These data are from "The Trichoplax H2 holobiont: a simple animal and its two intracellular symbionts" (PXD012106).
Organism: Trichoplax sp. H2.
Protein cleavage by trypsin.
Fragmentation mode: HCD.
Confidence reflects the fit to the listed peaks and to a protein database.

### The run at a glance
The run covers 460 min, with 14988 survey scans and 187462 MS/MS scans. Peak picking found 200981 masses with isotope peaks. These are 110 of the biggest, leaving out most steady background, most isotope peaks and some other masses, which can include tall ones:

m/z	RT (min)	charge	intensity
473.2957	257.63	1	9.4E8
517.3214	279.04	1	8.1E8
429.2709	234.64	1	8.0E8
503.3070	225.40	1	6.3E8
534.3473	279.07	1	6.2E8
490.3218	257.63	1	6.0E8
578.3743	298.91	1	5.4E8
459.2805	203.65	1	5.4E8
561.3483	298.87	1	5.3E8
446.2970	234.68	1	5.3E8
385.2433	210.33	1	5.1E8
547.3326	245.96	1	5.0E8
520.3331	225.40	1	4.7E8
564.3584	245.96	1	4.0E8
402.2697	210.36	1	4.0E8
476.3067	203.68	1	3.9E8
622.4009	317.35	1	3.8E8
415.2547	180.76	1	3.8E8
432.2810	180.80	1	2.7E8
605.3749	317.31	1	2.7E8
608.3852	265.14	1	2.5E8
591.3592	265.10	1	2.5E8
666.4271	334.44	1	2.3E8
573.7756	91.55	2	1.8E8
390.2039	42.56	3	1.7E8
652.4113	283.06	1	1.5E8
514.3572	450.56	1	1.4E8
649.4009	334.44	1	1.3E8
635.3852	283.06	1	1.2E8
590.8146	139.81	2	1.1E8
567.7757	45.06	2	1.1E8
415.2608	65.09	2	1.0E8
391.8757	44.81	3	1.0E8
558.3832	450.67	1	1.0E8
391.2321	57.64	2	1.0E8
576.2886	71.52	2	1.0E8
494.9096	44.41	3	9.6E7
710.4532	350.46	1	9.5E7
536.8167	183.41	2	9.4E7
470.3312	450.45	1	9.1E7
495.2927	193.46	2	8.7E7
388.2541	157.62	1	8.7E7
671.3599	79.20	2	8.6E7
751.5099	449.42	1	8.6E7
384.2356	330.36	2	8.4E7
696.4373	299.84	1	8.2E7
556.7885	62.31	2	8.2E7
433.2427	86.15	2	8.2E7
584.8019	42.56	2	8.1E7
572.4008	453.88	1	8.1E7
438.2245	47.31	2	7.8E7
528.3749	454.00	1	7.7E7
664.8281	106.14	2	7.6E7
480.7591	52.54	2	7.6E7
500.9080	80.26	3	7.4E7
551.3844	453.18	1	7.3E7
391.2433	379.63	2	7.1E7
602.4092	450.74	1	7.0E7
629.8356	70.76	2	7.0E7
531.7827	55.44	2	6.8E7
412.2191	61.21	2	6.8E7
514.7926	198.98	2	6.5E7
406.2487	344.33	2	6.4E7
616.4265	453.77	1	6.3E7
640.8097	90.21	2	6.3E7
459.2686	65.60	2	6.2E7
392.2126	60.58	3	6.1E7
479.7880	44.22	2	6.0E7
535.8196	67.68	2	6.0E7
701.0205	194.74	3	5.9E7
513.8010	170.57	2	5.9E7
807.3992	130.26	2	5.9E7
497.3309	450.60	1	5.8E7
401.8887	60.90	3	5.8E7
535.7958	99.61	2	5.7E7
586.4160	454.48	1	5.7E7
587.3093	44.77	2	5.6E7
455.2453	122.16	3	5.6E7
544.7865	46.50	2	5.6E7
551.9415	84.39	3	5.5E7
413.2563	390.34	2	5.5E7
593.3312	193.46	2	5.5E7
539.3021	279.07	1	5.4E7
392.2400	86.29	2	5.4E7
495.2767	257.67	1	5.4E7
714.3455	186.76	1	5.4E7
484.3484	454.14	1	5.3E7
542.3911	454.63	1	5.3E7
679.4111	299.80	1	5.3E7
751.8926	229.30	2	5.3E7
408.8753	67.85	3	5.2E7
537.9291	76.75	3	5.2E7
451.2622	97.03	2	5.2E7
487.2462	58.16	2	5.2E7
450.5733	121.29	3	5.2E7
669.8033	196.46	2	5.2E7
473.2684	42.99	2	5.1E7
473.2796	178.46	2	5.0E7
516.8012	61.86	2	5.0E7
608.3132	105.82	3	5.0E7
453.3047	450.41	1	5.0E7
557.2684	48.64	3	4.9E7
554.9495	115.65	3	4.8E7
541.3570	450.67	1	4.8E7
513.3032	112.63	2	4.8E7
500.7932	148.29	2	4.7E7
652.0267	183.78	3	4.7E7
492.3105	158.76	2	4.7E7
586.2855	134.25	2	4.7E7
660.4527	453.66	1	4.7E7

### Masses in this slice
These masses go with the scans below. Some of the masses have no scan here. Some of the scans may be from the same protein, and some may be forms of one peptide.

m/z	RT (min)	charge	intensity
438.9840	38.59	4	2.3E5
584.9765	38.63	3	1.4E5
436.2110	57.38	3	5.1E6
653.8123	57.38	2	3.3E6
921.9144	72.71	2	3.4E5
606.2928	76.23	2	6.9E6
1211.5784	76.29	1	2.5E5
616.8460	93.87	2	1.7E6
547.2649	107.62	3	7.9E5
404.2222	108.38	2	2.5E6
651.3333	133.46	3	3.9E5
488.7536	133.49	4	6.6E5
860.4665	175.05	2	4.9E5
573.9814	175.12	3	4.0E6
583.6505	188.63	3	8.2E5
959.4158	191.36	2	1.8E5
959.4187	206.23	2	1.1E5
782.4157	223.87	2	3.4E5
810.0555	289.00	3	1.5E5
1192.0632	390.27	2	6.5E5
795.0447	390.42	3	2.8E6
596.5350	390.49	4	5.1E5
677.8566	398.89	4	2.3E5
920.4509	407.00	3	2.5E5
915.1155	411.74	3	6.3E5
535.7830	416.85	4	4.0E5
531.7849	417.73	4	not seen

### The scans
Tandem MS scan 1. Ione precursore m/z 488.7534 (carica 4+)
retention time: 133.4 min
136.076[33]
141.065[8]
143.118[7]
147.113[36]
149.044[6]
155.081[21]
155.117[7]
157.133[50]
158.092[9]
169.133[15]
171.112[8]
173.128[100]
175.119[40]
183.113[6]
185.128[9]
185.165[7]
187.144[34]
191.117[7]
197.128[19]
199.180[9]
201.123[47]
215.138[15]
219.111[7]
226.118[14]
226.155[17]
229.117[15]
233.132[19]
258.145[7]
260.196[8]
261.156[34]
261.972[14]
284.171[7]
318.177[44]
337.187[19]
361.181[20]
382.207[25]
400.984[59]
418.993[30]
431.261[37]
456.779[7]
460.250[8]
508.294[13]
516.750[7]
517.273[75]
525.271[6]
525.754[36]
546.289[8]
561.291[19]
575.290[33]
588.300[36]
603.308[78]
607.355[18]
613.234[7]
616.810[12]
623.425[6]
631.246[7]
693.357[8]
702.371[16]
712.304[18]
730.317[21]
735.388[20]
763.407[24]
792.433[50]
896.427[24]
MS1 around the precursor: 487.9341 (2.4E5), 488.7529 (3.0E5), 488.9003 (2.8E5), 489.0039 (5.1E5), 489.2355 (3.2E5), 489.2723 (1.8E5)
Assignment: SLKDHSPMPGVTVGDIGNK (high)
Peak annotations:
136.076[33] (?)
141.065[8] (?)
143.118[7] (?)
147.113[36] (y1)
149.044[6] (?)
155.081[21] (?)
155.117[7] (?)
157.133[50] (?)
158.092[9] (?)
169.133[15] (?)
171.112[8] (?)
173.128[100] (a2)
175.119[40] (?)
183.113[6] (b2-H2O)
185.128[9] (?)
185.165[7] (?)
187.144[34] (?)
191.117[7] (?)
197.128[19] (?)
199.180[9] (?)
201.123[47] (b2)
215.138[15] (?)
219.111[7] (?)
226.118[14] (?)
226.155[17] (?)
229.117[15] (?)
233.132[19] (?)
258.145[7] (int GVT)
260.196[8] (?)
261.156[34] (y2)
261.972[14] (?)
284.171[7] (?)
318.177[44] (y3)
337.187[19] (?)
361.181[20] (?)
382.207[25] (?)
400.984[59] (?)
418.993[30] (?)
431.261[37] (y4)
456.779[7] (?)
460.250[8] (?)
508.294[13] (?)
516.750[7] (b10-H2O++)
517.273[75] (?)
525.271[6] (?)
525.754[36] (b10++)
546.289[8] (y5)
561.291[19] (?)
575.290[33] (b11++)
588.300[36] (?)
603.308[78] (y6)
607.355[18] (?)
613.234[7] (?)
616.810[12] (b12-H2O++)
623.425[6] (?)
631.246[7] (?)
693.357[8] (?)
702.371[16] (y7)
712.304[18] (?)
730.317[21] (?)
735.388[20] (?)
763.407[24] (?)
792.433[50] (?)
896.427[24] (b8)

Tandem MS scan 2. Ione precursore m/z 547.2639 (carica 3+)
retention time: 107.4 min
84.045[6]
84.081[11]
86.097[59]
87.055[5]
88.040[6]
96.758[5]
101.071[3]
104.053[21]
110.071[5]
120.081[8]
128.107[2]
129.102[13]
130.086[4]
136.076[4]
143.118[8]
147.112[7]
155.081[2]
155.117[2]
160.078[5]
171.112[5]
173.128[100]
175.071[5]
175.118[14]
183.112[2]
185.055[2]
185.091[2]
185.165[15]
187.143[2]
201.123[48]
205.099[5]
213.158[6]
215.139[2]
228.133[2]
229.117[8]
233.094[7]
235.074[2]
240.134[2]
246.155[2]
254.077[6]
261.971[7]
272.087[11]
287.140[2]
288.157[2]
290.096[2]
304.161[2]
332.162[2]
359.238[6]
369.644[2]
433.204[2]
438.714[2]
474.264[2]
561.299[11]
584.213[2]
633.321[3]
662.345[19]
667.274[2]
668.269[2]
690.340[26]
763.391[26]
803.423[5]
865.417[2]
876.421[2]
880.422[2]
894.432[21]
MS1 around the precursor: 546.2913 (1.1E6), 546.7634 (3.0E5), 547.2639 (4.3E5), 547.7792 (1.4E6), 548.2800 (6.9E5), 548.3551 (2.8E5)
Assignment: unidentified
Part of the spectrum fits: SIMTTSDIAR/2 at m/z 547.78, with y1 175.12, b2 201.12, y2 246.16, b3 332.16, y3 359.24, y4 474.26, y5 561.30, y6 662.35, y7 763.39, y8 894.43

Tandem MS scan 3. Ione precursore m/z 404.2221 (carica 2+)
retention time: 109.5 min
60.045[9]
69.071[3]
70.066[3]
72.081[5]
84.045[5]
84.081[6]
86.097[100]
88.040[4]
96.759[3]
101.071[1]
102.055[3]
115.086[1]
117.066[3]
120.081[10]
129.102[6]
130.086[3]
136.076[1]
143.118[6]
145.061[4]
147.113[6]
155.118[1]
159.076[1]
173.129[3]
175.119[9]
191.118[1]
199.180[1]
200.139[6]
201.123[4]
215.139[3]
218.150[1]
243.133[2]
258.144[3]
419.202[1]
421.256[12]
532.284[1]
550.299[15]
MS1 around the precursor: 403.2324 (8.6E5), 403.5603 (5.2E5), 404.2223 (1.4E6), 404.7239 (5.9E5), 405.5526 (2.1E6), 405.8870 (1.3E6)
Assignment: SGIEFVR (fairly high)
Peak annotations:
60.045[9] (a1)
69.071[3] (?)
70.066[3] (?)
72.081[5] (imm V)
84.045[5] (imm E-H2O)
84.081[6] (?)
86.097[100] (imm L/I)
88.040[4] (?)
96.759[3] (?)
101.071[1] (?)
102.055[3] (imm E)
115.086[1] (?)
117.066[3] (a2)
120.081[10] (imm F)
129.102[6] (?)
130.086[3] (?)
136.076[1] (?)
143.118[6] (?)
145.061[4] (b2)
147.113[6] (?)
155.118[1] (?)
159.076[1] (?)
173.129[3] (?)
175.119[9] (y1)
191.118[1] (?)
199.180[1] (?)
200.139[6] (?)
201.123[4] (?)
215.139[3] (int IE-CO)
218.150[1] (?)
243.133[2] (int IE)
258.144[3] (b3)
419.202[1] (?)
421.256[12] (y3)
532.284[1] (y4-H2O)
550.299[15] (y4)

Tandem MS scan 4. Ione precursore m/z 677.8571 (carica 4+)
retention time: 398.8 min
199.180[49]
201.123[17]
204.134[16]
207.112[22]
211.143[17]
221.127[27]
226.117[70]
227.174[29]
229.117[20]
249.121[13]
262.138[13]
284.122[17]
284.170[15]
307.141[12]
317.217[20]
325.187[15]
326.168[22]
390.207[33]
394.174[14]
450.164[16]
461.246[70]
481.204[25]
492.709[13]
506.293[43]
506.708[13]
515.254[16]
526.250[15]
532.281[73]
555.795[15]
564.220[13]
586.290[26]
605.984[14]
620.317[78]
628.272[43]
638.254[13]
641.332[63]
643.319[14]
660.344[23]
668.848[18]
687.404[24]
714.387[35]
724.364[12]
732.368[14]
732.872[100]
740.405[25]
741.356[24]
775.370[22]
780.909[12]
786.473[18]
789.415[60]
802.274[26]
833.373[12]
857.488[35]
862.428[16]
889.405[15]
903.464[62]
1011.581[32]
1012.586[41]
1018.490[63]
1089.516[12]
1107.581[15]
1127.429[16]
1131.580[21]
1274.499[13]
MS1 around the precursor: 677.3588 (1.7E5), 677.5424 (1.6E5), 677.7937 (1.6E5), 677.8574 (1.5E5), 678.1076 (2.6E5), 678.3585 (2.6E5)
Assignment: RQTEAKPGELEPQIIDYVTQQHK (high)
Peak annotations:
199.180[49] (?)
201.123[17] (?)
204.134[16] (?)
207.112[22] (?)
211.143[17] (?)
221.127[27] (?)
226.117[70] (?)
227.174[29] (?)
229.117[20] (?)
249.121[13] (?)
262.138[13] (?)
284.122[17] (int PGE)
284.170[15] (y2)
307.141[12] (?)
317.217[20] (?)
325.187[15] (?)
326.168[22] (?)
390.207[33] (?)
394.174[14] (?)
450.164[16] (?)
461.246[70] (?)
481.204[25] (?)
492.709[13] (?)
506.293[43] (?)
506.708[13] (?)
515.254[16] (b4)
526.250[15] (int PGELE)
532.281[73] (?)
555.795[15] (b10++)
564.220[13] (?)
586.290[26] (b5)
605.984[14] (?)
620.317[78] (b11++)
628.272[43] (?)
638.254[13] (?)
641.332[63] (y5)
643.319[14] (?)
660.344[23] (?)
668.848[18] (b12++)
687.404[24] (?)
714.387[35] (b6)
724.364[12] (b13-NH3++)
732.368[14] (?)
732.872[100] (b13++)
740.405[25] (y6)
741.356[24] (?)
775.370[22] (?)
780.909[12] (b14-NH3++)
786.473[18] (?)
789.415[60] (b14++)
802.274[26] (?)
833.373[12] (?)
857.488[35] (?)
862.428[16] (?)
889.405[15] (?)
903.464[62] (y7)
1011.581[32] (?)
1012.586[41] (?)
1018.490[63] (y8)
1089.516[12] (?)
1107.581[15] (?)
1127.429[16] (?)
1131.580[21] (y9)
1274.499[13] (?)

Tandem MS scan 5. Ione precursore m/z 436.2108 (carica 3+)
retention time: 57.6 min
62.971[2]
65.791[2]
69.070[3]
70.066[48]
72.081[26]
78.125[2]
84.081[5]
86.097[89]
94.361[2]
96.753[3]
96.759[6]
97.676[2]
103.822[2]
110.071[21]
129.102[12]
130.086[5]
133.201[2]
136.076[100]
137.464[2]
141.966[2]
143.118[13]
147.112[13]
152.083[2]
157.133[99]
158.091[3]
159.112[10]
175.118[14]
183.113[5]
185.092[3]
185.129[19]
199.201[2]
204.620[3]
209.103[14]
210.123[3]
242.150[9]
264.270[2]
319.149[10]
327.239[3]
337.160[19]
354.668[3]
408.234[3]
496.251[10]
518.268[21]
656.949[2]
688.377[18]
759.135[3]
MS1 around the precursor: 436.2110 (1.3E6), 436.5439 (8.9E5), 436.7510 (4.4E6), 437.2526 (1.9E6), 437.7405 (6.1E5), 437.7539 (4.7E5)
Assignment: HAQVYPDGTYR (fairly high)
Peak annotations:
62.971[2] (?)
65.791[2] (?)
69.070[3] (?)
70.066[48] (imm P)
72.081[26] (imm V)
78.125[2] (?)
84.081[5] (?)
86.097[89] (?)
94.361[2] (?)
96.753[3] (?)
96.759[6] (?)
97.676[2] (?)
103.822[2] (?)
110.071[21] (imm H)
129.102[12] (?)
130.086[5] (?)
133.201[2] (?)
136.076[100] (imm Y)
137.464[2] (?)
141.966[2] (?)
143.118[13] (?)
147.112[13] (?)
152.083[2] (?)
157.133[99] (?)
158.091[3] (y1-NH3)
159.112[10] (?)
175.118[14] (y1)
183.113[5] (?)
185.092[3] (?)
185.129[19] (?)
199.201[2] (?)
204.620[3] (?)
209.103[14] (b2)
210.123[3] (?)
242.150[9] (?)
264.270[2] (?)
319.149[10] (b3-H2O)
327.239[3] (?)
337.160[19] (b3)
354.668[3] (y6++)
408.234[3] (?)
496.251[10] (y4)
518.268[21] (?)
656.949[2] (?)
688.377[18] (?)
759.135[3] (?)

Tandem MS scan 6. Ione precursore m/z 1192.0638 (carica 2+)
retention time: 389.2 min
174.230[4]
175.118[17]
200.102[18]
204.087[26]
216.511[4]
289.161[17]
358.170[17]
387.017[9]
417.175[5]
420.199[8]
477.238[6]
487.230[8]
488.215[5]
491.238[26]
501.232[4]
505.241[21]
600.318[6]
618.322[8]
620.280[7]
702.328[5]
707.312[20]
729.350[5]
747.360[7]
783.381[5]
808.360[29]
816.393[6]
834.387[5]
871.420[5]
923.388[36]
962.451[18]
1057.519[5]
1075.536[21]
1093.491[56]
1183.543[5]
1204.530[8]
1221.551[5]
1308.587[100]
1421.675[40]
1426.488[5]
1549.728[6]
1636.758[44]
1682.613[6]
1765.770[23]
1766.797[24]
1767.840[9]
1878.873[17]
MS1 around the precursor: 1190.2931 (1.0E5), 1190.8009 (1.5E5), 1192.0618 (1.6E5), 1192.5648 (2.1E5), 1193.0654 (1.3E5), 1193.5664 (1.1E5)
Assignment: SAAQFLESQISQGLDTSEAMNR (high)
Peak annotations:
174.230[4] (?)
175.118[17] (y1)
200.102[18] (int AQ)
204.087[26] (?)
216.511[4] (?)
289.161[17] (y2)
358.170[17] (b4)
387.017[9] (?)
417.175[5] (?)
420.199[8] (y3)
477.238[6] (?)
487.230[8] (b5-H2O)
488.215[5] (b5-NH3)
491.238[26] (y4)
501.232[4] (?)
505.241[21] (b5)
600.318[6] (b6-H2O)
618.322[8] (b6)
620.280[7] (y5)
702.328[5] (y13-H2O++)
707.312[20] (y6)
729.350[5] (b7-H2O)
747.360[7] (b7)
783.381[5] (?)
808.360[29] (y7)
816.393[6] (b8-H2O)
834.387[5] (b8)
871.420[5] (?)
923.388[36] (y8)
962.451[18] (b9)
1057.519[5] (b10-H2O)
1075.536[21] (b10)
1093.491[56] (y10)
1183.543[5] (precursor-NH3++)
1204.530[8] (y11-NH3)
1221.551[5] (y11)
1308.587[100] (y12)
1421.675[40] (y13)
1426.488[5] (?)
1549.728[6] (y14)
1636.758[44] (y15)
1682.613[6] (?)
1765.770[23] (?)
1766.797[24] (?)
1767.840[9] (?)
1878.873[17] (y17)

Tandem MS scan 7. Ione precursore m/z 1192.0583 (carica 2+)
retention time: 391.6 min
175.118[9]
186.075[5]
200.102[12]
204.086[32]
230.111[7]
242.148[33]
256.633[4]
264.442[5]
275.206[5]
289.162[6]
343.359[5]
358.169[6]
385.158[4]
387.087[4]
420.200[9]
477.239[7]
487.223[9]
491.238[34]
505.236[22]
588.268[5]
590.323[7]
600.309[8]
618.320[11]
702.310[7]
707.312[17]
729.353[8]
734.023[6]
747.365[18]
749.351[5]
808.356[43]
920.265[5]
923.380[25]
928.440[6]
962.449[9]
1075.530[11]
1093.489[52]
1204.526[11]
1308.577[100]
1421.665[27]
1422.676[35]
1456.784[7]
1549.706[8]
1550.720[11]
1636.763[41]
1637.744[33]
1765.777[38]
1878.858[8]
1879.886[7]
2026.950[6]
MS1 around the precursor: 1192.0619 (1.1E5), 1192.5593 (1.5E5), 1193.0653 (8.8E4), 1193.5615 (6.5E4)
Same precursor as scan 6, but 2 min later. Recurring here: that scan's y7, y8, y10, y12, y13, y14, y15 and y17.
Assignment: SAAQFLESQISQGLDTSEAMNR (high)
Peak annotations:
175.118[9] (y1)
186.075[5] (?)
200.102[12] (int AQ)
204.086[32] (?)
230.111[7] (b3)
242.148[33] (int QI)
256.633[4] (?)
264.442[5] (?)
275.206[5] (?)
289.162[6] (y2)
343.359[5] (?)
358.169[6] (b4)
385.158[4] (?)
387.087[4] (?)
420.200[9] (y3)
477.239[7] (a5)
487.223[9] (b5-H2O)
491.238[34] (y4)
505.236[22] (b5)
588.268[5] (?)
590.323[7] (a6)
600.309[8] (b6-H2O)
618.320[11] (b6)
702.310[7] (?)
707.312[17] (y6)
729.353[8] (b7-H2O)
734.023[6] (?)
747.365[18] (b7)
749.351[5] (?)
808.356[43] (y7)
920.265[5] (?)
923.380[25] (y8)
928.440[6] (?)
962.449[9] (b9)
1075.530[11] (b10)
1093.489[52] (y10)
1204.526[11] (y11-NH3)
1308.577[100] (y12)
1421.665[27] (y13)
1422.676[35] (y13 M+1)
1456.784[7] (?)
1549.706[8] (y14)
1550.720[11] (y14 M+1)
1636.763[41] (y15)
1637.744[33] (?)
1765.777[38] (y16)
1878.858[8] (y17)
1879.886[7] (?)
2026.950[6] (?)

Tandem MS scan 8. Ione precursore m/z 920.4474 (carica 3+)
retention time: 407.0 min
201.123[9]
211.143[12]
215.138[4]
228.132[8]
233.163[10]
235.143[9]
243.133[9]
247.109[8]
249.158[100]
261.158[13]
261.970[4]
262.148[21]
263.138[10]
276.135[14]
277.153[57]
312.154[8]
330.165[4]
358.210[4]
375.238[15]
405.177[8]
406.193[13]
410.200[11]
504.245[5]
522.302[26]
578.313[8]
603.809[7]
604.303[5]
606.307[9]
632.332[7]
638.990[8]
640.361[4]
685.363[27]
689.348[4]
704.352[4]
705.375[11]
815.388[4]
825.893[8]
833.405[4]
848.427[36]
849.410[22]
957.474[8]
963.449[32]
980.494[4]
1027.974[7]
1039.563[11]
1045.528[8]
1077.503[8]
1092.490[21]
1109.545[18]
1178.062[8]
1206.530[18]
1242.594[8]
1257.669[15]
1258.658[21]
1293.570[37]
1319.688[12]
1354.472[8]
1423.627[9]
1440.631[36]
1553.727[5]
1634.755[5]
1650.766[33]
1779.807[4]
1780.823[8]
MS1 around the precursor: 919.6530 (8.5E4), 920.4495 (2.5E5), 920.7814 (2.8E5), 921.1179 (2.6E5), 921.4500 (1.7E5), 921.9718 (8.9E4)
Assignment: YLESLVM[Oxidation]KEPIFSNEDYYFLSR (high)
Peak annotations:
201.123[9] (int SL)
211.143[12] (int PI)
215.138[4] (int LE-CO)
228.132[8] (?)
233.163[10] (int IF-CO)
235.143[9] (?)
243.133[9] (int LE)
247.109[8] (int VM[Oxidation])
249.158[100] (a2)
261.158[13] (int IF)
261.970[4] (?)
262.148[21] (y2)
263.138[10] (?)
276.135[14] (int M[Oxidation]K)
277.153[57] (b2)
312.154[8] (int LES-H2O)
330.165[4] (int LES)
358.210[4] (y3-NH3)
375.238[15] (y3)
405.177[8] (int M[Oxidation]KE)
406.193[13] (b3)
410.200[11] (?)
504.245[5] (int VM[Oxidation]KE)
522.302[26] (y4)
578.313[8] (a5)
603.809[7] (b10++)
604.303[5] (?)
606.307[9] (b5)
632.332[7] (?)
638.990[8] (?)
640.361[4] (?)
685.363[27] (y5)
689.348[4] (?)
704.352[4] (?)
705.375[11] (b6)
815.388[4] (?)
825.893[8] (y13++)
833.405[4] (?)
848.427[36] (y6)
849.410[22] (?)
957.474[8] (?)
963.449[32] (y7)
980.494[4] (b8)
1027.974[7] (y16++)
1039.563[11] (?)
1045.528[8] (?)
1077.503[8] (y17++)
1092.490[21] (y8)
1109.545[18] (b9)
1178.062[8] (?)
1206.530[18] (y9)
1242.594[8] (?)
1257.669[15] (?)
1258.658[21] (?)
1293.570[37] (y10)
1319.688[12] (b11)
1354.472[8] (?)
1423.627[9] (y11-NH3)
1440.631[36] (y11)
1553.727[5] (y12)
1634.755[5] (?)
1650.766[33] (y13)
1779.807[4] (y14)
1780.823[8] (y14 M+1)

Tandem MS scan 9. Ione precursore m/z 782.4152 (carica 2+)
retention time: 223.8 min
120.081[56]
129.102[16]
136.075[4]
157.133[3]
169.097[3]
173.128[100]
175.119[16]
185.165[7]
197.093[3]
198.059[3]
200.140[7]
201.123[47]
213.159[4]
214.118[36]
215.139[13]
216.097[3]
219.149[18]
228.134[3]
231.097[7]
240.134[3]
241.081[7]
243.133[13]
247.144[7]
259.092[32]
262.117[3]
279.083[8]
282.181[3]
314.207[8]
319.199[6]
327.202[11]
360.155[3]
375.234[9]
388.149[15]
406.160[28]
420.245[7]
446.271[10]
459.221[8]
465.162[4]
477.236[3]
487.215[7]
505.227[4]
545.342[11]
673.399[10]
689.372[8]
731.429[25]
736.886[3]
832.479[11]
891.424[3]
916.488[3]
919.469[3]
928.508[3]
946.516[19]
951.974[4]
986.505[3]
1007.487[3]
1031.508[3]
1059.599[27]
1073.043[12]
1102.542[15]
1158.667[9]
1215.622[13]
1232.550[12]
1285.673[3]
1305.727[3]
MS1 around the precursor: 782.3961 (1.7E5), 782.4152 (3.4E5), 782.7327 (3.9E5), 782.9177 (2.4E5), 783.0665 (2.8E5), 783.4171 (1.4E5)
Assignment: EEFVLNTPTLTATK (high)
Peak annotations:
120.081[56] (imm F)
129.102[16] (y1-H2O)
136.075[4] (?)
157.133[3] (?)
169.097[3] (?)
173.128[100] (?)
175.119[16] (?)
185.165[7] (?)
197.093[3] (?)
198.059[3] (?)
200.140[7] (?)
201.123[47] (?)
213.159[4] (?)
214.118[36] (?)
215.139[13] (?)
216.097[3] (?)
219.149[18] (?)
228.134[3] (?)
231.097[7] (a2)
240.134[3] (?)
241.081[7] (b2-H2O)
243.133[13] (?)
247.144[7] (?)
259.092[32] (b2)
262.117[3] (?)
279.083[8] (?)
282.181[3] (?)
314.207[8] (?)
319.199[6] (y3)
327.202[11] (int VLN)
360.155[3] (?)
375.234[9] (?)
388.149[15] (b3-H2O)
406.160[28] (b3)
420.245[7] (y4)
446.271[10] (?)
459.221[8] (?)
465.162[4] (?)
477.236[3] (a4)
487.215[7] (b4-H2O)
505.227[4] (b4)
545.342[11] (?)
673.399[10] (?)
689.372[8] (?)
731.429[25] (y7)
736.886[3] (?)
832.479[11] (y8)
891.424[3] (?)
916.488[3] (?)
919.469[3] (?)
928.508[3] (y9-H2O)
946.516[19] (y9)
951.974[4] (?)
986.505[3] (?)
1007.487[3] (?)
1031.508[3] (b9)
1059.599[27] (y10)
1073.043[12] (?)
1102.542[15] (?)
1158.667[9] (y11)
1215.622[13] (?)
1232.550[12] (?)
1285.673[3] (?)
1305.727[3] (y12)
Probable co-eluting peptide: TVLESLDDEKLADNEQVASLR/3 at m/z 782.40, with y1 175.12, b2 201.12, b3 314.21, y3 375.23, y4 446.27, y5 545.34, y6 673.40, y8 916.49, y10 1102.54, y11 1215.62

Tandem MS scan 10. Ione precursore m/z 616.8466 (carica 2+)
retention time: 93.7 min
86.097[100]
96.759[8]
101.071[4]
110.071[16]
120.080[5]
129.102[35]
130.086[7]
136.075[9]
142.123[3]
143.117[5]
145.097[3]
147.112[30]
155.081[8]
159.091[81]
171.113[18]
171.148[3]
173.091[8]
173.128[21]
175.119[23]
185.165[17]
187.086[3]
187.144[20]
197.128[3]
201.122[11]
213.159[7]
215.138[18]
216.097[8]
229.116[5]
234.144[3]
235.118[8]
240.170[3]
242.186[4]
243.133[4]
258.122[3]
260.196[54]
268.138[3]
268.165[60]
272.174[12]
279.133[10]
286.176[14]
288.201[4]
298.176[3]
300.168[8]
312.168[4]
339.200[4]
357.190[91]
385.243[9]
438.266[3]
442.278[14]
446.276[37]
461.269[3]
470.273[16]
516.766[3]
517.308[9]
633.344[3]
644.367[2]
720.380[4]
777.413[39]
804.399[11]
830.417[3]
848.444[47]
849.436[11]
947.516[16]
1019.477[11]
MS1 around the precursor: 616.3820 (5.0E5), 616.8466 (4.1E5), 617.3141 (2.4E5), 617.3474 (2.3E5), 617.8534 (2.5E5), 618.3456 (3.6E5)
Assignment: ATIVAGSATNLSK (high)
Peak annotations:
86.097[100] (imm L/I)
96.759[8] (?)
101.071[4] (?)
110.071[16] (?)
120.080[5] (?)
129.102[35] (y1-H2O)
130.086[7] (y1-NH3)
136.075[9] (?)
142.123[3] (?)
143.117[5] (?)
145.097[3] (a2)
147.112[30] (y1)
155.081[8] (b2-H2O)
159.091[81] (?)
171.113[18] (?)
171.148[3] (?)
173.091[8] (b2)
173.128[21] (?)
175.119[23] (?)
185.165[17] (?)
187.086[3] (?)
187.144[20] (?)
197.128[3] (?)
201.122[11] (?)
213.159[7] (?)
215.138[18] (?)
216.097[8] (int AGS)
229.116[5] (?)
234.144[3] (y2)
235.118[8] (?)
240.170[3] (?)
242.186[4] (?)
243.133[4] (?)
258.122[3] (?)
260.196[54] (?)
268.138[3] (?)
268.165[60] (b3-H2O)
272.174[12] (?)
279.133[10] (?)
286.176[14] (b3)
288.201[4] (?)
298.176[3] (?)
300.168[8] (?)
312.168[4] (?)
339.200[4] (?)
357.190[91] (?)
385.243[9] (b4)
438.266[3] (b5-H2O)
442.278[14] (?)
446.276[37] (?)
461.269[3] (y4)
470.273[16] (?)
516.766[3] (?)
517.308[9] (?)
633.344[3] (?)
644.367[2] (?)
720.380[4] (y7)
777.413[39] (y8)
804.399[11] (?)
830.417[3] (?)
848.444[47] (y9)
849.436[11] (?)
947.516[16] (y10)
1019.477[11] (?)

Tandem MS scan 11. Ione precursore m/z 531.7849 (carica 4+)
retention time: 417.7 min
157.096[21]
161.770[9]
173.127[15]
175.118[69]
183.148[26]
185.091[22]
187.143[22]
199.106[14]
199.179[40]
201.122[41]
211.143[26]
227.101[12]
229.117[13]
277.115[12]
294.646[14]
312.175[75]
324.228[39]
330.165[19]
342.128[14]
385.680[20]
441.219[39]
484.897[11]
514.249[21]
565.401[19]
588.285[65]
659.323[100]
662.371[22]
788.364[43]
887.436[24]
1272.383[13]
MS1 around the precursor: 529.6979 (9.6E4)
Assignment: SPEDLMKPILLVEAFEHR (high)
Peak annotations:
157.096[21] (a2)
161.770[9] (?)
173.127[15] (?)
175.118[69] (y1)
183.148[26] (int PI-CO)
185.091[22] (b2)
187.143[22] (?)
199.106[14] (int PE-CO)
199.179[40] (?)
201.122[41] (int DL-CO)
211.143[26] (int PI)
227.101[12] (int PE)
229.117[13] (int DL)
277.115[12] (int FE)
294.646[14] (y4++)
312.175[75] (y2)
324.228[39] (int PIL)
330.165[19] (y5++)
342.128[14] (int PED)
385.680[20] (y6-H2O++)
441.219[39] (y3)
484.897[11] (?)
514.249[21] (?)
565.401[19] (?)
588.285[65] (y4)
659.323[100] (y5)
662.371[22] (y11++)
788.364[43] (y6)
887.436[24] (y7)
1272.383[13] (?)

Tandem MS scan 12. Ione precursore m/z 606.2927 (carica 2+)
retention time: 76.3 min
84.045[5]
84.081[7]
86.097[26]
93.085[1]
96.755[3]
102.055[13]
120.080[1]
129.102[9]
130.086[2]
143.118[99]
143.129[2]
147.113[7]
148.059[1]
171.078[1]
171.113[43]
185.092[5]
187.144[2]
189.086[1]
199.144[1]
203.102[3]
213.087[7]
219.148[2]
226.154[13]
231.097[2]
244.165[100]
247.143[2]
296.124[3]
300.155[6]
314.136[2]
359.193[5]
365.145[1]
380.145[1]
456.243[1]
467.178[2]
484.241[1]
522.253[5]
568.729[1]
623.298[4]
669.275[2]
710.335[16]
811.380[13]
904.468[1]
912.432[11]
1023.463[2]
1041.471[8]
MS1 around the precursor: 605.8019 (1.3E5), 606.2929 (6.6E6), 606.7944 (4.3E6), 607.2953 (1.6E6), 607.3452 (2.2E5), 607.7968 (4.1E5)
Assignment: GLETTSTYDPK (high)
Peak annotations:
84.045[5] (imm E-H2O)
84.081[7] (imm K-NH3)
86.097[26] (imm L/I)
93.085[1] (?)
96.755[3] (?)
102.055[13] (imm E)
120.080[1] (?)
129.102[9] (y1-H2O)
130.086[2] (y1-NH3)
143.118[99] (a2)
143.129[2] (?)
147.113[7] (y1)
148.059[1] (?)
171.078[1] (int TS-H2O)
171.113[43] (b2)
185.092[5] (int DP-CO)
187.144[2] (?)
189.086[1] (int TS)
199.144[1] (?)
203.102[3] (int TT)
213.087[7] (int DP)
219.148[2] (?)
226.154[13] (y2-H2O)
231.097[2] (int ET)
244.165[100] (y2)
247.143[2] (?)
296.124[3] (?)
300.155[6] (b3)
314.136[2] (?)
359.193[5] (y3)
365.145[1] (?)
380.145[1] (int TYD)
456.243[1] (?)
467.178[2] (int STYD)
484.241[1] (b5-H2O)
522.253[5] (y4)
568.729[1] (?)
623.298[4] (y5)
669.275[2] (?)
710.335[16] (y6)
811.380[13] (y7)
904.468[1] (?)
912.432[11] (y8)
1023.463[2] (y9-H2O)
1041.471[8] (y9)

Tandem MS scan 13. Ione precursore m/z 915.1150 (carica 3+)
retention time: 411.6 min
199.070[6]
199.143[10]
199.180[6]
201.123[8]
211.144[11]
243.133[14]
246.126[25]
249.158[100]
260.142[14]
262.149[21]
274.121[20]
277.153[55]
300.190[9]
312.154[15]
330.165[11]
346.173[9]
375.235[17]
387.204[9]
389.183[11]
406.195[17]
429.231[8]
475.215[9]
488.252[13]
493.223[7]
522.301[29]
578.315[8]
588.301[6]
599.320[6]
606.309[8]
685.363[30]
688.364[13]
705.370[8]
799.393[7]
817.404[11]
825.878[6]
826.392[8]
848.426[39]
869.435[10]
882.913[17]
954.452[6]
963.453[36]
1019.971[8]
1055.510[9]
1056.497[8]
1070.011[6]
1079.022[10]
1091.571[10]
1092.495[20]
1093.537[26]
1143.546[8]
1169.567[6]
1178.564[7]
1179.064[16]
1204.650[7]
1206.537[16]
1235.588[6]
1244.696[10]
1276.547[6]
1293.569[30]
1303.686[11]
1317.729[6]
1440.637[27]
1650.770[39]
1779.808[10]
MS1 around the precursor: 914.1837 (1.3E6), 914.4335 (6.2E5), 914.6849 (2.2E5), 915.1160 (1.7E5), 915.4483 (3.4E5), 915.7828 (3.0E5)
Compared with scan 8, this peptide measures about 16.00 Da lighter. Shared peaks include that scan's y6, y7, y8, y9, y10, y11, y13 and y14. Shifted by that mass, divided by the ion's charge: that scan's b11 to 1303.69, y16++ to 1019.97.
Assignment: YLESLVMKEPIFSNEDYYFLSR (high)
Peak annotations:
199.070[6] (?)
199.143[10] (?)
199.180[6] (?)
201.123[8] (int SL)
211.144[11] (int PI)
243.133[14] (int LE)
246.126[25] (?)
249.158[100] (a2)
260.142[14] (int MK)
262.149[21] (y2)
274.121[20] (?)
277.153[55] (b2)
300.190[9] (int SLV)
312.154[15] (int LES-H2O)
330.165[11] (int LES)
346.173[9] (?)
375.235[17] (y3)
387.204[9] (?)
389.183[11] (int MKE)
406.195[17] (b3)
429.231[8] (int ESLV)
475.215[9] (b4-H2O)
488.252[13] (int VMKE)
493.223[7] (b4)
522.301[29] (y4)
578.315[8] (a5)
588.301[6] (b5-H2O)
599.320[6] (?)
606.309[8] (b5)
685.363[30] (y5)
688.364[13] (?)
705.370[8] (?)
799.393[7] (?)
817.404[11] (?)
825.878[6] (?)
826.392[8] (?)
848.426[39] (y6)
869.435[10] (?)
882.913[17] (?)
954.452[6] (y15++)
963.453[36] (y7)
1019.971[8] (y16++)
1055.510[9] (?)
1056.497[8] (?)
1070.011[6] (?)
1079.022[10] (?)
1091.571[10] (?)
1092.495[20] (y8)
1093.537[26] (?)
1143.546[8] (?)
1169.567[6] (y19++)
1178.564[7] (?)
1179.064[16] (?)
1204.650[7] (?)
1206.537[16] (y9)
1235.588[6] (?)
1244.696[10] (?)
1276.547[6] (y10-NH3)
1293.569[30] (y10)
1303.686[11] (b11)
1317.729[6] (?)
1440.637[27] (y11)
1650.770[39] (y13)
1779.808[10] (y14)

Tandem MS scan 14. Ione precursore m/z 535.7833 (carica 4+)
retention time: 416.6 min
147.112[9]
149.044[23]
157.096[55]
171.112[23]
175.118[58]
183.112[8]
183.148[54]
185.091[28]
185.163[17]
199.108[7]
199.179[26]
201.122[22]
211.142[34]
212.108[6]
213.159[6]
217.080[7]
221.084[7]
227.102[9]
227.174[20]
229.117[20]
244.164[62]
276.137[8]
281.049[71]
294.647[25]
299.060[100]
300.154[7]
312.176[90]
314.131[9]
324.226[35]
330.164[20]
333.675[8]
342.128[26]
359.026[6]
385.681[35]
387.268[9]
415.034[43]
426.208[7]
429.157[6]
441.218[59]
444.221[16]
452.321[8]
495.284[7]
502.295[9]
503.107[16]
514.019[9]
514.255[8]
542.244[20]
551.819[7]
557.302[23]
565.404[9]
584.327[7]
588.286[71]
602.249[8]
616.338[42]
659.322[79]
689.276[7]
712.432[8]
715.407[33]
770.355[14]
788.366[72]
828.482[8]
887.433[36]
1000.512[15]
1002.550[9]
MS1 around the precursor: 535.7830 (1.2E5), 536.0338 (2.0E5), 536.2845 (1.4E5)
Against scan 11, this peptide measures about 15.99 Da heavier. The peaks in common include that scan's y2, y3, y4, y4++, y5, y5++, y6 and y7.
Assignment: SPEDLM[Oxidation]KPILLVEAFEHR (high)
Peak annotations:
147.112[9] (?)
149.044[23] (?)
157.096[55] (a2)
171.112[23] (?)
175.118[58] (y1)
183.112[8] (?)
183.148[54] (int PI-CO)
185.091[28] (b2)
185.163[17] (int LV-CO)
199.108[7] (int PE-CO)
199.179[26] (int IL-CO)
201.122[22] (int DL-CO)
211.142[34] (int PI)
212.108[6] (y3-H2O++)
213.159[6] (int LV)
217.080[7] (?)
221.084[7] (?)
227.102[9] (int PE)
227.174[20] (int IL)
229.117[20] (int DL)
244.164[62] (?)
276.137[8] (int M[Oxidation]K)
281.049[71] (?)
294.647[25] (y4++)
299.060[100] (?)
300.154[7] (int VEA)
312.176[90] (y2)
314.131[9] (b3)
324.226[35] (int PIL)
330.164[20] (y5++)
333.675[8] (?)
342.128[26] (int PED)
359.026[6] (?)
385.681[35] (y6-H2O++)
387.268[9] (?)
415.034[43] (?)
426.208[7] (?)
429.157[6] (b4)
441.218[59] (y3)
444.221[16] (y7++)
452.321[8] (int KPIL)
495.284[7] (?)
502.295[9] (?)
503.107[16] (?)
514.019[9] (y17++++)
514.255[8] (b9++)
542.244[20] (b5)
551.819[7] (?)
557.302[23] (y9++)
565.404[9] (?)
584.327[7] (?)
588.286[71] (y4)
602.249[8] (int PEDLM[Oxidation])
616.338[42] (?)
659.322[79] (y5)
689.276[7] (b6)
712.432[8] (?)
715.407[33] (?)
770.355[14] (y6-H2O)
788.366[72] (y6)
828.482[8] (?)
887.433[36] (y7)
1000.512[15] (y8)
1002.550[9] (?)

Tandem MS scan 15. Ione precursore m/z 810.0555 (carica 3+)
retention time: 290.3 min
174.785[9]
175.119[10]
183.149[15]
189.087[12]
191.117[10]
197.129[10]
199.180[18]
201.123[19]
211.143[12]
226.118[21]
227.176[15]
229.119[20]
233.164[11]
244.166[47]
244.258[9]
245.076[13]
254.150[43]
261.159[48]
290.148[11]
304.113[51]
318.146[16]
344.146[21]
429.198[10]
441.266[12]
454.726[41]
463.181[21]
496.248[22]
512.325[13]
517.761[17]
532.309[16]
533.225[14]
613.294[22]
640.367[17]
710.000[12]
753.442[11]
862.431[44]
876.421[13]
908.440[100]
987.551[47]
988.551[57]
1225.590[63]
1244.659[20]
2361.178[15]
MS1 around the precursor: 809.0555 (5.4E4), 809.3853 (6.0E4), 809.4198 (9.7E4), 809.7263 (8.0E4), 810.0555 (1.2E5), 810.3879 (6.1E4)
Assignment: none found

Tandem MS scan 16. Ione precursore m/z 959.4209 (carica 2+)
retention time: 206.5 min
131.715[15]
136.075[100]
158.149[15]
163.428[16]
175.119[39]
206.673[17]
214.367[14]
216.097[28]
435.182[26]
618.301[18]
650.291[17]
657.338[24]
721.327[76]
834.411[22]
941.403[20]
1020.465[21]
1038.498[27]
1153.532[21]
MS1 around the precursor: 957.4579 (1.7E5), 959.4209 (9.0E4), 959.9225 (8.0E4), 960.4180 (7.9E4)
Assignment: VGYDTNDN[Deamidated]GFLAM[Oxidation]DNVR (fairly high)
Peak annotations:
131.715[15] (?)
136.075[100] (imm Y)
158.149[15] (?)
163.428[16] (?)
175.119[39] (y1)
206.673[17] (?)
214.367[14] (?)
216.097[28] (int TN)
435.182[26] (b4)
618.301[18] (?)
650.291[17] (?)
657.338[24] (?)
721.327[76] (y6)
834.411[22] (y7)
941.403[20] (?)
1020.465[21] (?)
1038.498[27] (y9)
1153.532[21] (y10)

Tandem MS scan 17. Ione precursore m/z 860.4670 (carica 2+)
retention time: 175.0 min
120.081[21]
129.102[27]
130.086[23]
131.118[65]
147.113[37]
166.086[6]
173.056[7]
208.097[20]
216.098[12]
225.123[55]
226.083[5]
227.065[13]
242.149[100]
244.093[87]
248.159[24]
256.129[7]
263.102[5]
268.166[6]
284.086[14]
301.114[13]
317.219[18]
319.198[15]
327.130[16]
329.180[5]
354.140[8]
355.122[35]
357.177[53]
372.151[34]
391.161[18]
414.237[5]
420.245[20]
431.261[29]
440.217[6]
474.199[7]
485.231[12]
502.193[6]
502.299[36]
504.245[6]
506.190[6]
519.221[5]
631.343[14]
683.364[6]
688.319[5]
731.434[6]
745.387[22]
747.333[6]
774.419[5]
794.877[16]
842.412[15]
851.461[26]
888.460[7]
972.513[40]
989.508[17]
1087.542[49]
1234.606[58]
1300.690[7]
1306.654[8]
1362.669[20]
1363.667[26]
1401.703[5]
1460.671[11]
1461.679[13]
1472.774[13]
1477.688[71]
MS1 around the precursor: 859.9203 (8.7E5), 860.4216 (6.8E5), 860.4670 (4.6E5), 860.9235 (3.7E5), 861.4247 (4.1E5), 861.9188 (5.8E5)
Relative to scan 9, this peptide measures about 156.10 Da heavier. The peaks in common include that scan's y3, y4 and y7.
Assignment: REEFVLNTPTLTATK (high)
Peak annotations:
120.081[21] (imm F)
129.102[27] (y1-H2O)
130.086[23] (y1-NH3)
131.118[65] (?)
147.113[37] (y1)
166.086[6] (?)
173.056[7] (?)
208.097[20] (?)
216.098[12] (?)
225.123[55] (?)
226.083[5] (?)
227.065[13] (?)
242.149[100] (?)
244.093[87] (?)
248.159[24] (y2)
256.129[7] (?)
263.102[5] (?)
268.166[6] (?)
284.086[14] (?)
301.114[13] (?)
317.219[18] (?)
319.198[15] (y3)
327.130[16] (?)
329.180[5] (?)
354.140[8] (?)
355.122[35] (?)
357.177[53] (?)
372.151[34] (?)
391.161[18] (?)
414.237[5] (?)
420.245[20] (y4)
431.261[29] (?)
440.217[6] (?)
474.199[7] (?)
485.231[12] (?)
502.193[6] (?)
502.299[36] (?)
504.245[6] (?)
506.190[6] (?)
519.221[5] (?)
631.343[14] (?)
683.364[6] (?)
688.319[5] (?)
731.434[6] (y7)
745.387[22] (?)
747.333[6] (?)
774.419[5] (b6)
794.877[16] (?)
842.412[15] (?)
851.461[26] (precursor-H2O++)
888.460[7] (b7)
972.513[40] (?)
989.508[17] (b8)
1087.542[49] (?)
1234.606[58] (?)
1300.690[7] (b11)
1306.654[8] (?)
1362.669[20] (?)
1363.667[26] (?)
1401.703[5] (?)
1460.671[11] (?)
1461.679[13] (?)
1472.774[13] (b13)
1477.688[71] (?)
Probable co-eluting peptide: IQDGAFDINNEANGIK/2 at m/z 859.92, with b2 242.15, y3 317.22, b3 357.18, y4 431.26, y5 502.30, y6 631.34, y7 745.39, b7 747.33, y9 972.51, y10 1087.54, y11 1234.61, y13 1362.67, y14 1477.69

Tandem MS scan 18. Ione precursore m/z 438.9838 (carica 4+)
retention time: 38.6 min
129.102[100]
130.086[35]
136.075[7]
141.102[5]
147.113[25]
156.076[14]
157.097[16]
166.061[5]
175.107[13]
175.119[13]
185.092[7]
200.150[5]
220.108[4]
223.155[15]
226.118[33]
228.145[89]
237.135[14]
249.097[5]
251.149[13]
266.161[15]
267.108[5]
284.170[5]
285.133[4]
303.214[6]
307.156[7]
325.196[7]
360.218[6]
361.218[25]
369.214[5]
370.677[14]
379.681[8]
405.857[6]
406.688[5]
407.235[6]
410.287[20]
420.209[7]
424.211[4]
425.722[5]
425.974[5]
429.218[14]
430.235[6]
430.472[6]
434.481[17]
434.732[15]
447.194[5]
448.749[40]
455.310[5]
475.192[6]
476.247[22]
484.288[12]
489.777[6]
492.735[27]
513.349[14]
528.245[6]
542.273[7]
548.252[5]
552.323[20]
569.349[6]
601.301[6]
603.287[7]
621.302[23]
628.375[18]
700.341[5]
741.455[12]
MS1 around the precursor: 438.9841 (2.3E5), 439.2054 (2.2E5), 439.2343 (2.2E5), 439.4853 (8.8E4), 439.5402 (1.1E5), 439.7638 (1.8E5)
Assignment: RAPLNKTDVHSSYHK (high)
Peak annotations:
129.102[100] (y1-H2O)
130.086[35] (y1-NH3)
136.075[7] (imm Y)
141.102[5] (?)
147.113[25] (y1)
156.076[14] (?)
157.097[16] (?)
166.061[5] (?)
175.107[13] (?)
175.119[13] (?)
185.092[7] (?)
200.150[5] (a2)
220.108[4] (?)
223.155[15] (?)
226.118[33] (?)
228.145[89] (b2)
237.135[14] (?)
249.097[5] (?)
251.149[13] (?)
266.161[15] (y2-H2O)
267.108[5] (?)
284.170[5] (y2)
285.133[4] (?)
303.214[6] (?)
307.156[7] (?)
325.196[7] (b3)
360.218[6] (?)
361.218[25] (?)
369.214[5] (?)
370.677[14] (y6-H2O++)
379.681[8] (y6++)
405.857[6] (?)
406.688[5] (?)
407.235[6] (?)
410.287[20] (?)
420.209[7] (y7-H2O++)
424.211[4] (?)
425.722[5] (?)
425.974[5] (?)
429.218[14] (y7++)
430.235[6] (?)
430.472[6] (?)
434.481[17] (precursor-H2O++++)
434.732[15] (precursor-NH3++++)
447.194[5] (?)
448.749[40] (b8++)
455.310[5] (?)
475.192[6] (int HSSY)
476.247[22] (?)
484.288[12] (?)
489.777[6] (b9-NH3++)
492.735[27] (?)
513.349[14] (?)
528.245[6] (y9-H2O++)
542.273[7] (?)
548.252[5] (?)
552.323[20] (b5)
569.349[6] (?)
601.301[6] (y10++)
603.287[7] (y5-H2O)
621.302[23] (y5)
628.375[18] (?)
700.341[5] (?)
741.455[12] (?)

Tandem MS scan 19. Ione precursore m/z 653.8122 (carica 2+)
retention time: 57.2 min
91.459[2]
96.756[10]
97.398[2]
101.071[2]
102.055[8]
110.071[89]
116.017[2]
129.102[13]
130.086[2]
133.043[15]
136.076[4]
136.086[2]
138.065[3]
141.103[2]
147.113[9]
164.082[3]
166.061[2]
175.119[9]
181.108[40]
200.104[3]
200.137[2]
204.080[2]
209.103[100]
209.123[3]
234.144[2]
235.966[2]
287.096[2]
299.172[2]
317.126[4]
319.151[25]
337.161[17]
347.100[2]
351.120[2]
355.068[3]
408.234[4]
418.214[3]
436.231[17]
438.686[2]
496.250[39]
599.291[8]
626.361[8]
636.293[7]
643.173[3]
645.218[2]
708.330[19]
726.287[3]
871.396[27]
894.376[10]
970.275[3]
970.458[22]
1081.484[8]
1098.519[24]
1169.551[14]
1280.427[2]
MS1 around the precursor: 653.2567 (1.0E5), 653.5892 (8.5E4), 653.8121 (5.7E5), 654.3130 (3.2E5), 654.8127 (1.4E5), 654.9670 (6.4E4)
Same neutral mass as scan 5, at another charge and at about the same time. Recurring here: scan 5's b2, b3, y1 and y4.
Assignment: HAQVYPDGTYR (high)
Peak annotations:
91.459[2] (?)
96.756[10] (?)
97.398[2] (?)
101.071[2] (imm Q)
102.055[8] (?)
110.071[89] (imm H)
116.017[2] (?)
129.102[13] (?)
130.086[2] (?)
133.043[15] (?)
136.076[4] (imm Y)
136.086[2] (?)
138.065[3] (?)
141.103[2] (?)
147.113[9] (?)
164.082[3] (?)
166.061[2] (?)
175.119[9] (y1)
181.108[40] (a2)
200.104[3] (int AQ)
200.137[2] (?)
204.080[2] (?)
209.103[100] (b2)
209.123[3] (?)
234.144[2] (?)
235.966[2] (?)
287.096[2] (?)
299.172[2] (int AQV)
317.126[4] (?)
319.151[25] (b3-H2O)
337.161[17] (b3)
347.100[2] (?)
351.120[2] (?)
355.068[3] (?)
408.234[4] (a4)
418.214[3] (b4-H2O)
436.231[17] (b4)
438.686[2] (?)
496.250[39] (y4)
599.291[8] (b5)
626.361[8] (?)
636.293[7] (?)
643.173[3] (?)
645.218[2] (?)
708.330[19] (y6)
726.287[3] (?)
871.396[27] (y7)
894.376[10] (?)
970.275[3] (?)
970.458[22] (y8)
1081.484[8] (y9-NH3)
1098.519[24] (y9)
1169.551[14] (y10)
1280.427[2] (?)

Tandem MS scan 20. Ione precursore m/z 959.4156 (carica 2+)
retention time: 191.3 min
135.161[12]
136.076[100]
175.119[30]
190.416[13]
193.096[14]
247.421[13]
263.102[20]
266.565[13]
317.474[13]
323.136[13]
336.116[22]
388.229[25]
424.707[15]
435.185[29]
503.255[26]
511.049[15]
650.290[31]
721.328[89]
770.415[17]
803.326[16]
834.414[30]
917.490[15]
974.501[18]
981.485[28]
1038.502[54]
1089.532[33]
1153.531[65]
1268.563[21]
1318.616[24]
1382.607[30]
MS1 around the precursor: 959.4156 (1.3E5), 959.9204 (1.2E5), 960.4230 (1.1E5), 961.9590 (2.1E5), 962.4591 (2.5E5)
The same precursor as scan 16, but 15 min earlier. The peaks in common include that scan's b4, y1, y6, y7, y9 and y10.
Assignment: VGYDTNDN[Deamidated]GFLAM[Oxidation]DNVR (high)
Peak annotations:
135.161[12] (?)
136.076[100] (imm Y)
175.119[30] (y1)
190.416[13] (?)
193.096[14] (?)
247.421[13] (?)
263.102[20] (?)
266.565[13] (?)
317.474[13] (?)
323.136[13] (?)
336.116[22] (int GYD)
388.229[25] (y3)
424.707[15] (?)
435.185[29] (b4)
503.255[26] (y4)
511.049[15] (?)
650.290[31] (?)
721.328[89] (y6)
770.415[17] (y7-CH4SO)
803.326[16] (?)
834.414[30] (y7)
917.490[15] (?)
974.501[18] (y9-CH4SO)
981.485[28] (y8)
1038.502[54] (y9)
1089.532[33] (y10-CH4SO)
1153.531[65] (y10)
1268.563[21] (b12)
1318.616[24] (?)
1382.607[30] (y12)

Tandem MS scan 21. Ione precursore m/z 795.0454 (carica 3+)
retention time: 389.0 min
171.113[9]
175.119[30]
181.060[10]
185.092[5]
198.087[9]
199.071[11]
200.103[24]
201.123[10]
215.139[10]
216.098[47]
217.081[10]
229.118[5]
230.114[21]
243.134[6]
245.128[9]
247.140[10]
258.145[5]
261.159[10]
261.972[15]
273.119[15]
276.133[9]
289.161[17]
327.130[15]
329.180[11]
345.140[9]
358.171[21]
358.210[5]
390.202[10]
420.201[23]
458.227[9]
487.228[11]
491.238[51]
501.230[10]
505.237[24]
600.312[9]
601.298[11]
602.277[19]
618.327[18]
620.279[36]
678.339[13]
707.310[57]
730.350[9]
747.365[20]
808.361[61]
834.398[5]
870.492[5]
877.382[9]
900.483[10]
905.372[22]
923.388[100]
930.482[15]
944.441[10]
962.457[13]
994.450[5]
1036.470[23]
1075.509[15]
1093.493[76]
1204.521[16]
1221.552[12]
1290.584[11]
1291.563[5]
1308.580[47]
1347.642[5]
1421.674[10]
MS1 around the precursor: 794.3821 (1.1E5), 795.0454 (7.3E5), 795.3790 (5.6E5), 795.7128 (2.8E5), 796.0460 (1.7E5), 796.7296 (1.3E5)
The same neutral mass as scan 6, in a different charge state and at about the same time. The peaks in common include that scan's y5, y6, y7, y8, y10, y11, y12 and y13.
Assignment: SAAQFLESQISQGLDTSEAMNR (high)
Peak annotations:
171.113[9] (int GL)
175.119[30] (y1)
181.060[10] (?)
185.092[5] (?)
198.087[9] (int SQ-H2O)
199.071[11] (int ES-H2O)
200.103[24] (int AQ)
201.123[10] (int IS)
215.139[10] (int LE-CO)
216.098[47] (int SQ)
217.081[10] (int ES)
229.118[5] (int LD)
230.114[21] (b3)
243.134[6] (int LE)
245.128[9] (?)
247.140[10] (?)
258.145[5] (?)
261.159[10] (int FL)
261.972[15] (?)
273.119[15] (int SQG)
276.133[9] (int QF)
289.161[17] (y2)
327.130[15] (int ESQ-H2O)
329.180[11] (int SQI)
345.140[9] (int ESQ)
358.171[21] (b4)
358.210[5] (?)
390.202[10] (int FLE)
420.201[23] (y3)
458.227[9] (int LESQ)
487.228[11] (b5-H2O)
491.238[51] (y4)
501.230[10] (?)
505.237[24] (b5)
600.312[9] (b6-H2O)
601.298[11] (b6-NH3)
602.277[19] (y5-H2O)
618.327[18] (b6)
620.279[36] (y5)
678.339[13] (?)
707.310[57] (y6)
730.350[9] (?)
747.365[20] (b7)
808.361[61] (y7)
834.398[5] (b8)
870.492[5] (?)
877.382[9] (?)
900.483[10] (?)
905.372[22] (y8-H2O)
923.388[100] (y8)
930.482[15] (?)
944.441[10] (b9-H2O)
962.457[13] (b9)
994.450[5] (?)
1036.470[23] (y9)
1075.509[15] (?)
1093.493[76] (y10)
1204.521[16] (y11-NH3)
1221.552[12] (y11)
1290.584[11] (y12-H2O)
1291.563[5] (y12-NH3)
1308.580[47] (y12)
1347.642[5] (b13)
1421.674[10] (y13)

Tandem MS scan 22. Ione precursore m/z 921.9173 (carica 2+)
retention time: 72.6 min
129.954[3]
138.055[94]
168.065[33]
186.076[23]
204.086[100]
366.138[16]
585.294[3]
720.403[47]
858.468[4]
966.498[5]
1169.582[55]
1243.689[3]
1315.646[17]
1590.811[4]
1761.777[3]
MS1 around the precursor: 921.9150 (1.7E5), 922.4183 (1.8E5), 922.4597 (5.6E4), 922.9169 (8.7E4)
Assignment: unknown

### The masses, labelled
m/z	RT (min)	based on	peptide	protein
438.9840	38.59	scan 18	RAPLNKTDVHSSYHK	Acyl-coenzyme A oxidase (B3S2B0)
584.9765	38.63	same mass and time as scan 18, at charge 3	RAPLNKTDVHSSYHK	Acyl-coenzyme A oxidase (B3S2B0)
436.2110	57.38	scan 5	HAQVYPDGTYR	Acyl-coenzyme A oxidase (B3S2B0)
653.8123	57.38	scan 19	HAQVYPDGTYR	Acyl-coenzyme A oxidase (B3S2B0)
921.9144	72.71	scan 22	not assigned	-
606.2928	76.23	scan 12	GLETTSTYDPK	Acyl-coenzyme A oxidase (B3S2B0)
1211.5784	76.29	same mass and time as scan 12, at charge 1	GLETTSTYDPK	Acyl-coenzyme A oxidase (B3S2B0)
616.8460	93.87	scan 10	ATIVAGSATNLSK	Acyl-coenzyme A oxidase (B3S2B0)
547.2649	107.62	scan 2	not assigned	-
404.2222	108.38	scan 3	SGIEFVR	Acyl-coenzyme A oxidase (B3S2B0)
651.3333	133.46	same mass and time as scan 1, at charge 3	SLKDHSPMPGVTVGDIGNK	Acyl-coenzyme A oxidase (B3S2B0)
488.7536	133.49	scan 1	SLKDHSPMPGVTVGDIGNK	Acyl-coenzyme A oxidase (B3S2B0)
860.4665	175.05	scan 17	REEFVLNTPTLTATK	Acyl-coenzyme A oxidase (B3S2B0)
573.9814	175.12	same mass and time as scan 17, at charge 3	REEFVLNTPTLTATK	Acyl-coenzyme A oxidase (B3S2B0)
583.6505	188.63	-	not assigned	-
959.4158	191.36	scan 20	VGYDTNDN[Deamidated]GFLAM[Oxidation]DNVR	Acyl-coenzyme A oxidase (B3S2B0)
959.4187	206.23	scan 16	VGYDTNDN[Deamidated]GFLAM[Oxidation]DNVR	Acyl-coenzyme A oxidase (B3S2B0)
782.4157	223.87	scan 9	EEFVLNTPTLTATK	Acyl-coenzyme A oxidase (B3S2B0)
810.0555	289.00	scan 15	not assigned	-
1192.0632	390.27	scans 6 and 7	SAAQFLESQISQGLDTSEAMNR	Acyl-coenzyme A oxidase (B3S2B0)
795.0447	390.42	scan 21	SAAQFLESQISQGLDTSEAMNR	Acyl-coenzyme A oxidase (B3S2B0)
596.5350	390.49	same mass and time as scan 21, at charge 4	SAAQFLESQISQGLDTSEAMNR	Acyl-coenzyme A oxidase (B3S2B0)
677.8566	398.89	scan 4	RQTEAKPGELEPQIIDYVTQQHK	Acyl-coenzyme A oxidase (B3S2B0)
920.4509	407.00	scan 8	YLESLVM[Oxidation]KEPIFSNEDYYFLSR	Acyl-coenzyme A oxidase (B3S2B0)
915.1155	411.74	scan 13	YLESLVMKEPIFSNEDYYFLSR	Acyl-coenzyme A oxidase (B3S2B0)
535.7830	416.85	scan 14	SPEDLM[Oxidation]KPILLVEAFEHR	Acyl-coenzyme A oxidase (B3S2B0)
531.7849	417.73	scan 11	SPEDLMKPILLVEAFEHR	Acyl-coenzyme A oxidase (B3S2B0)

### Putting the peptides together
- Scans 1, 3, 4, 5, 6, 7, 8, 9, 10, 11, 12, 13, 14, 16, 17, 18, 19, 20 and 21: 13 peptides of Acyl-coenzyme A oxidase (TRIADDRAFT_38001, B3S2B0, Trichoplax adhaerens). These scans cover residues 38-59, 150-175, 212-247, 257-267, 284-296, 309-331, 467-484, 491-519 and 633-647 of its 657 residues.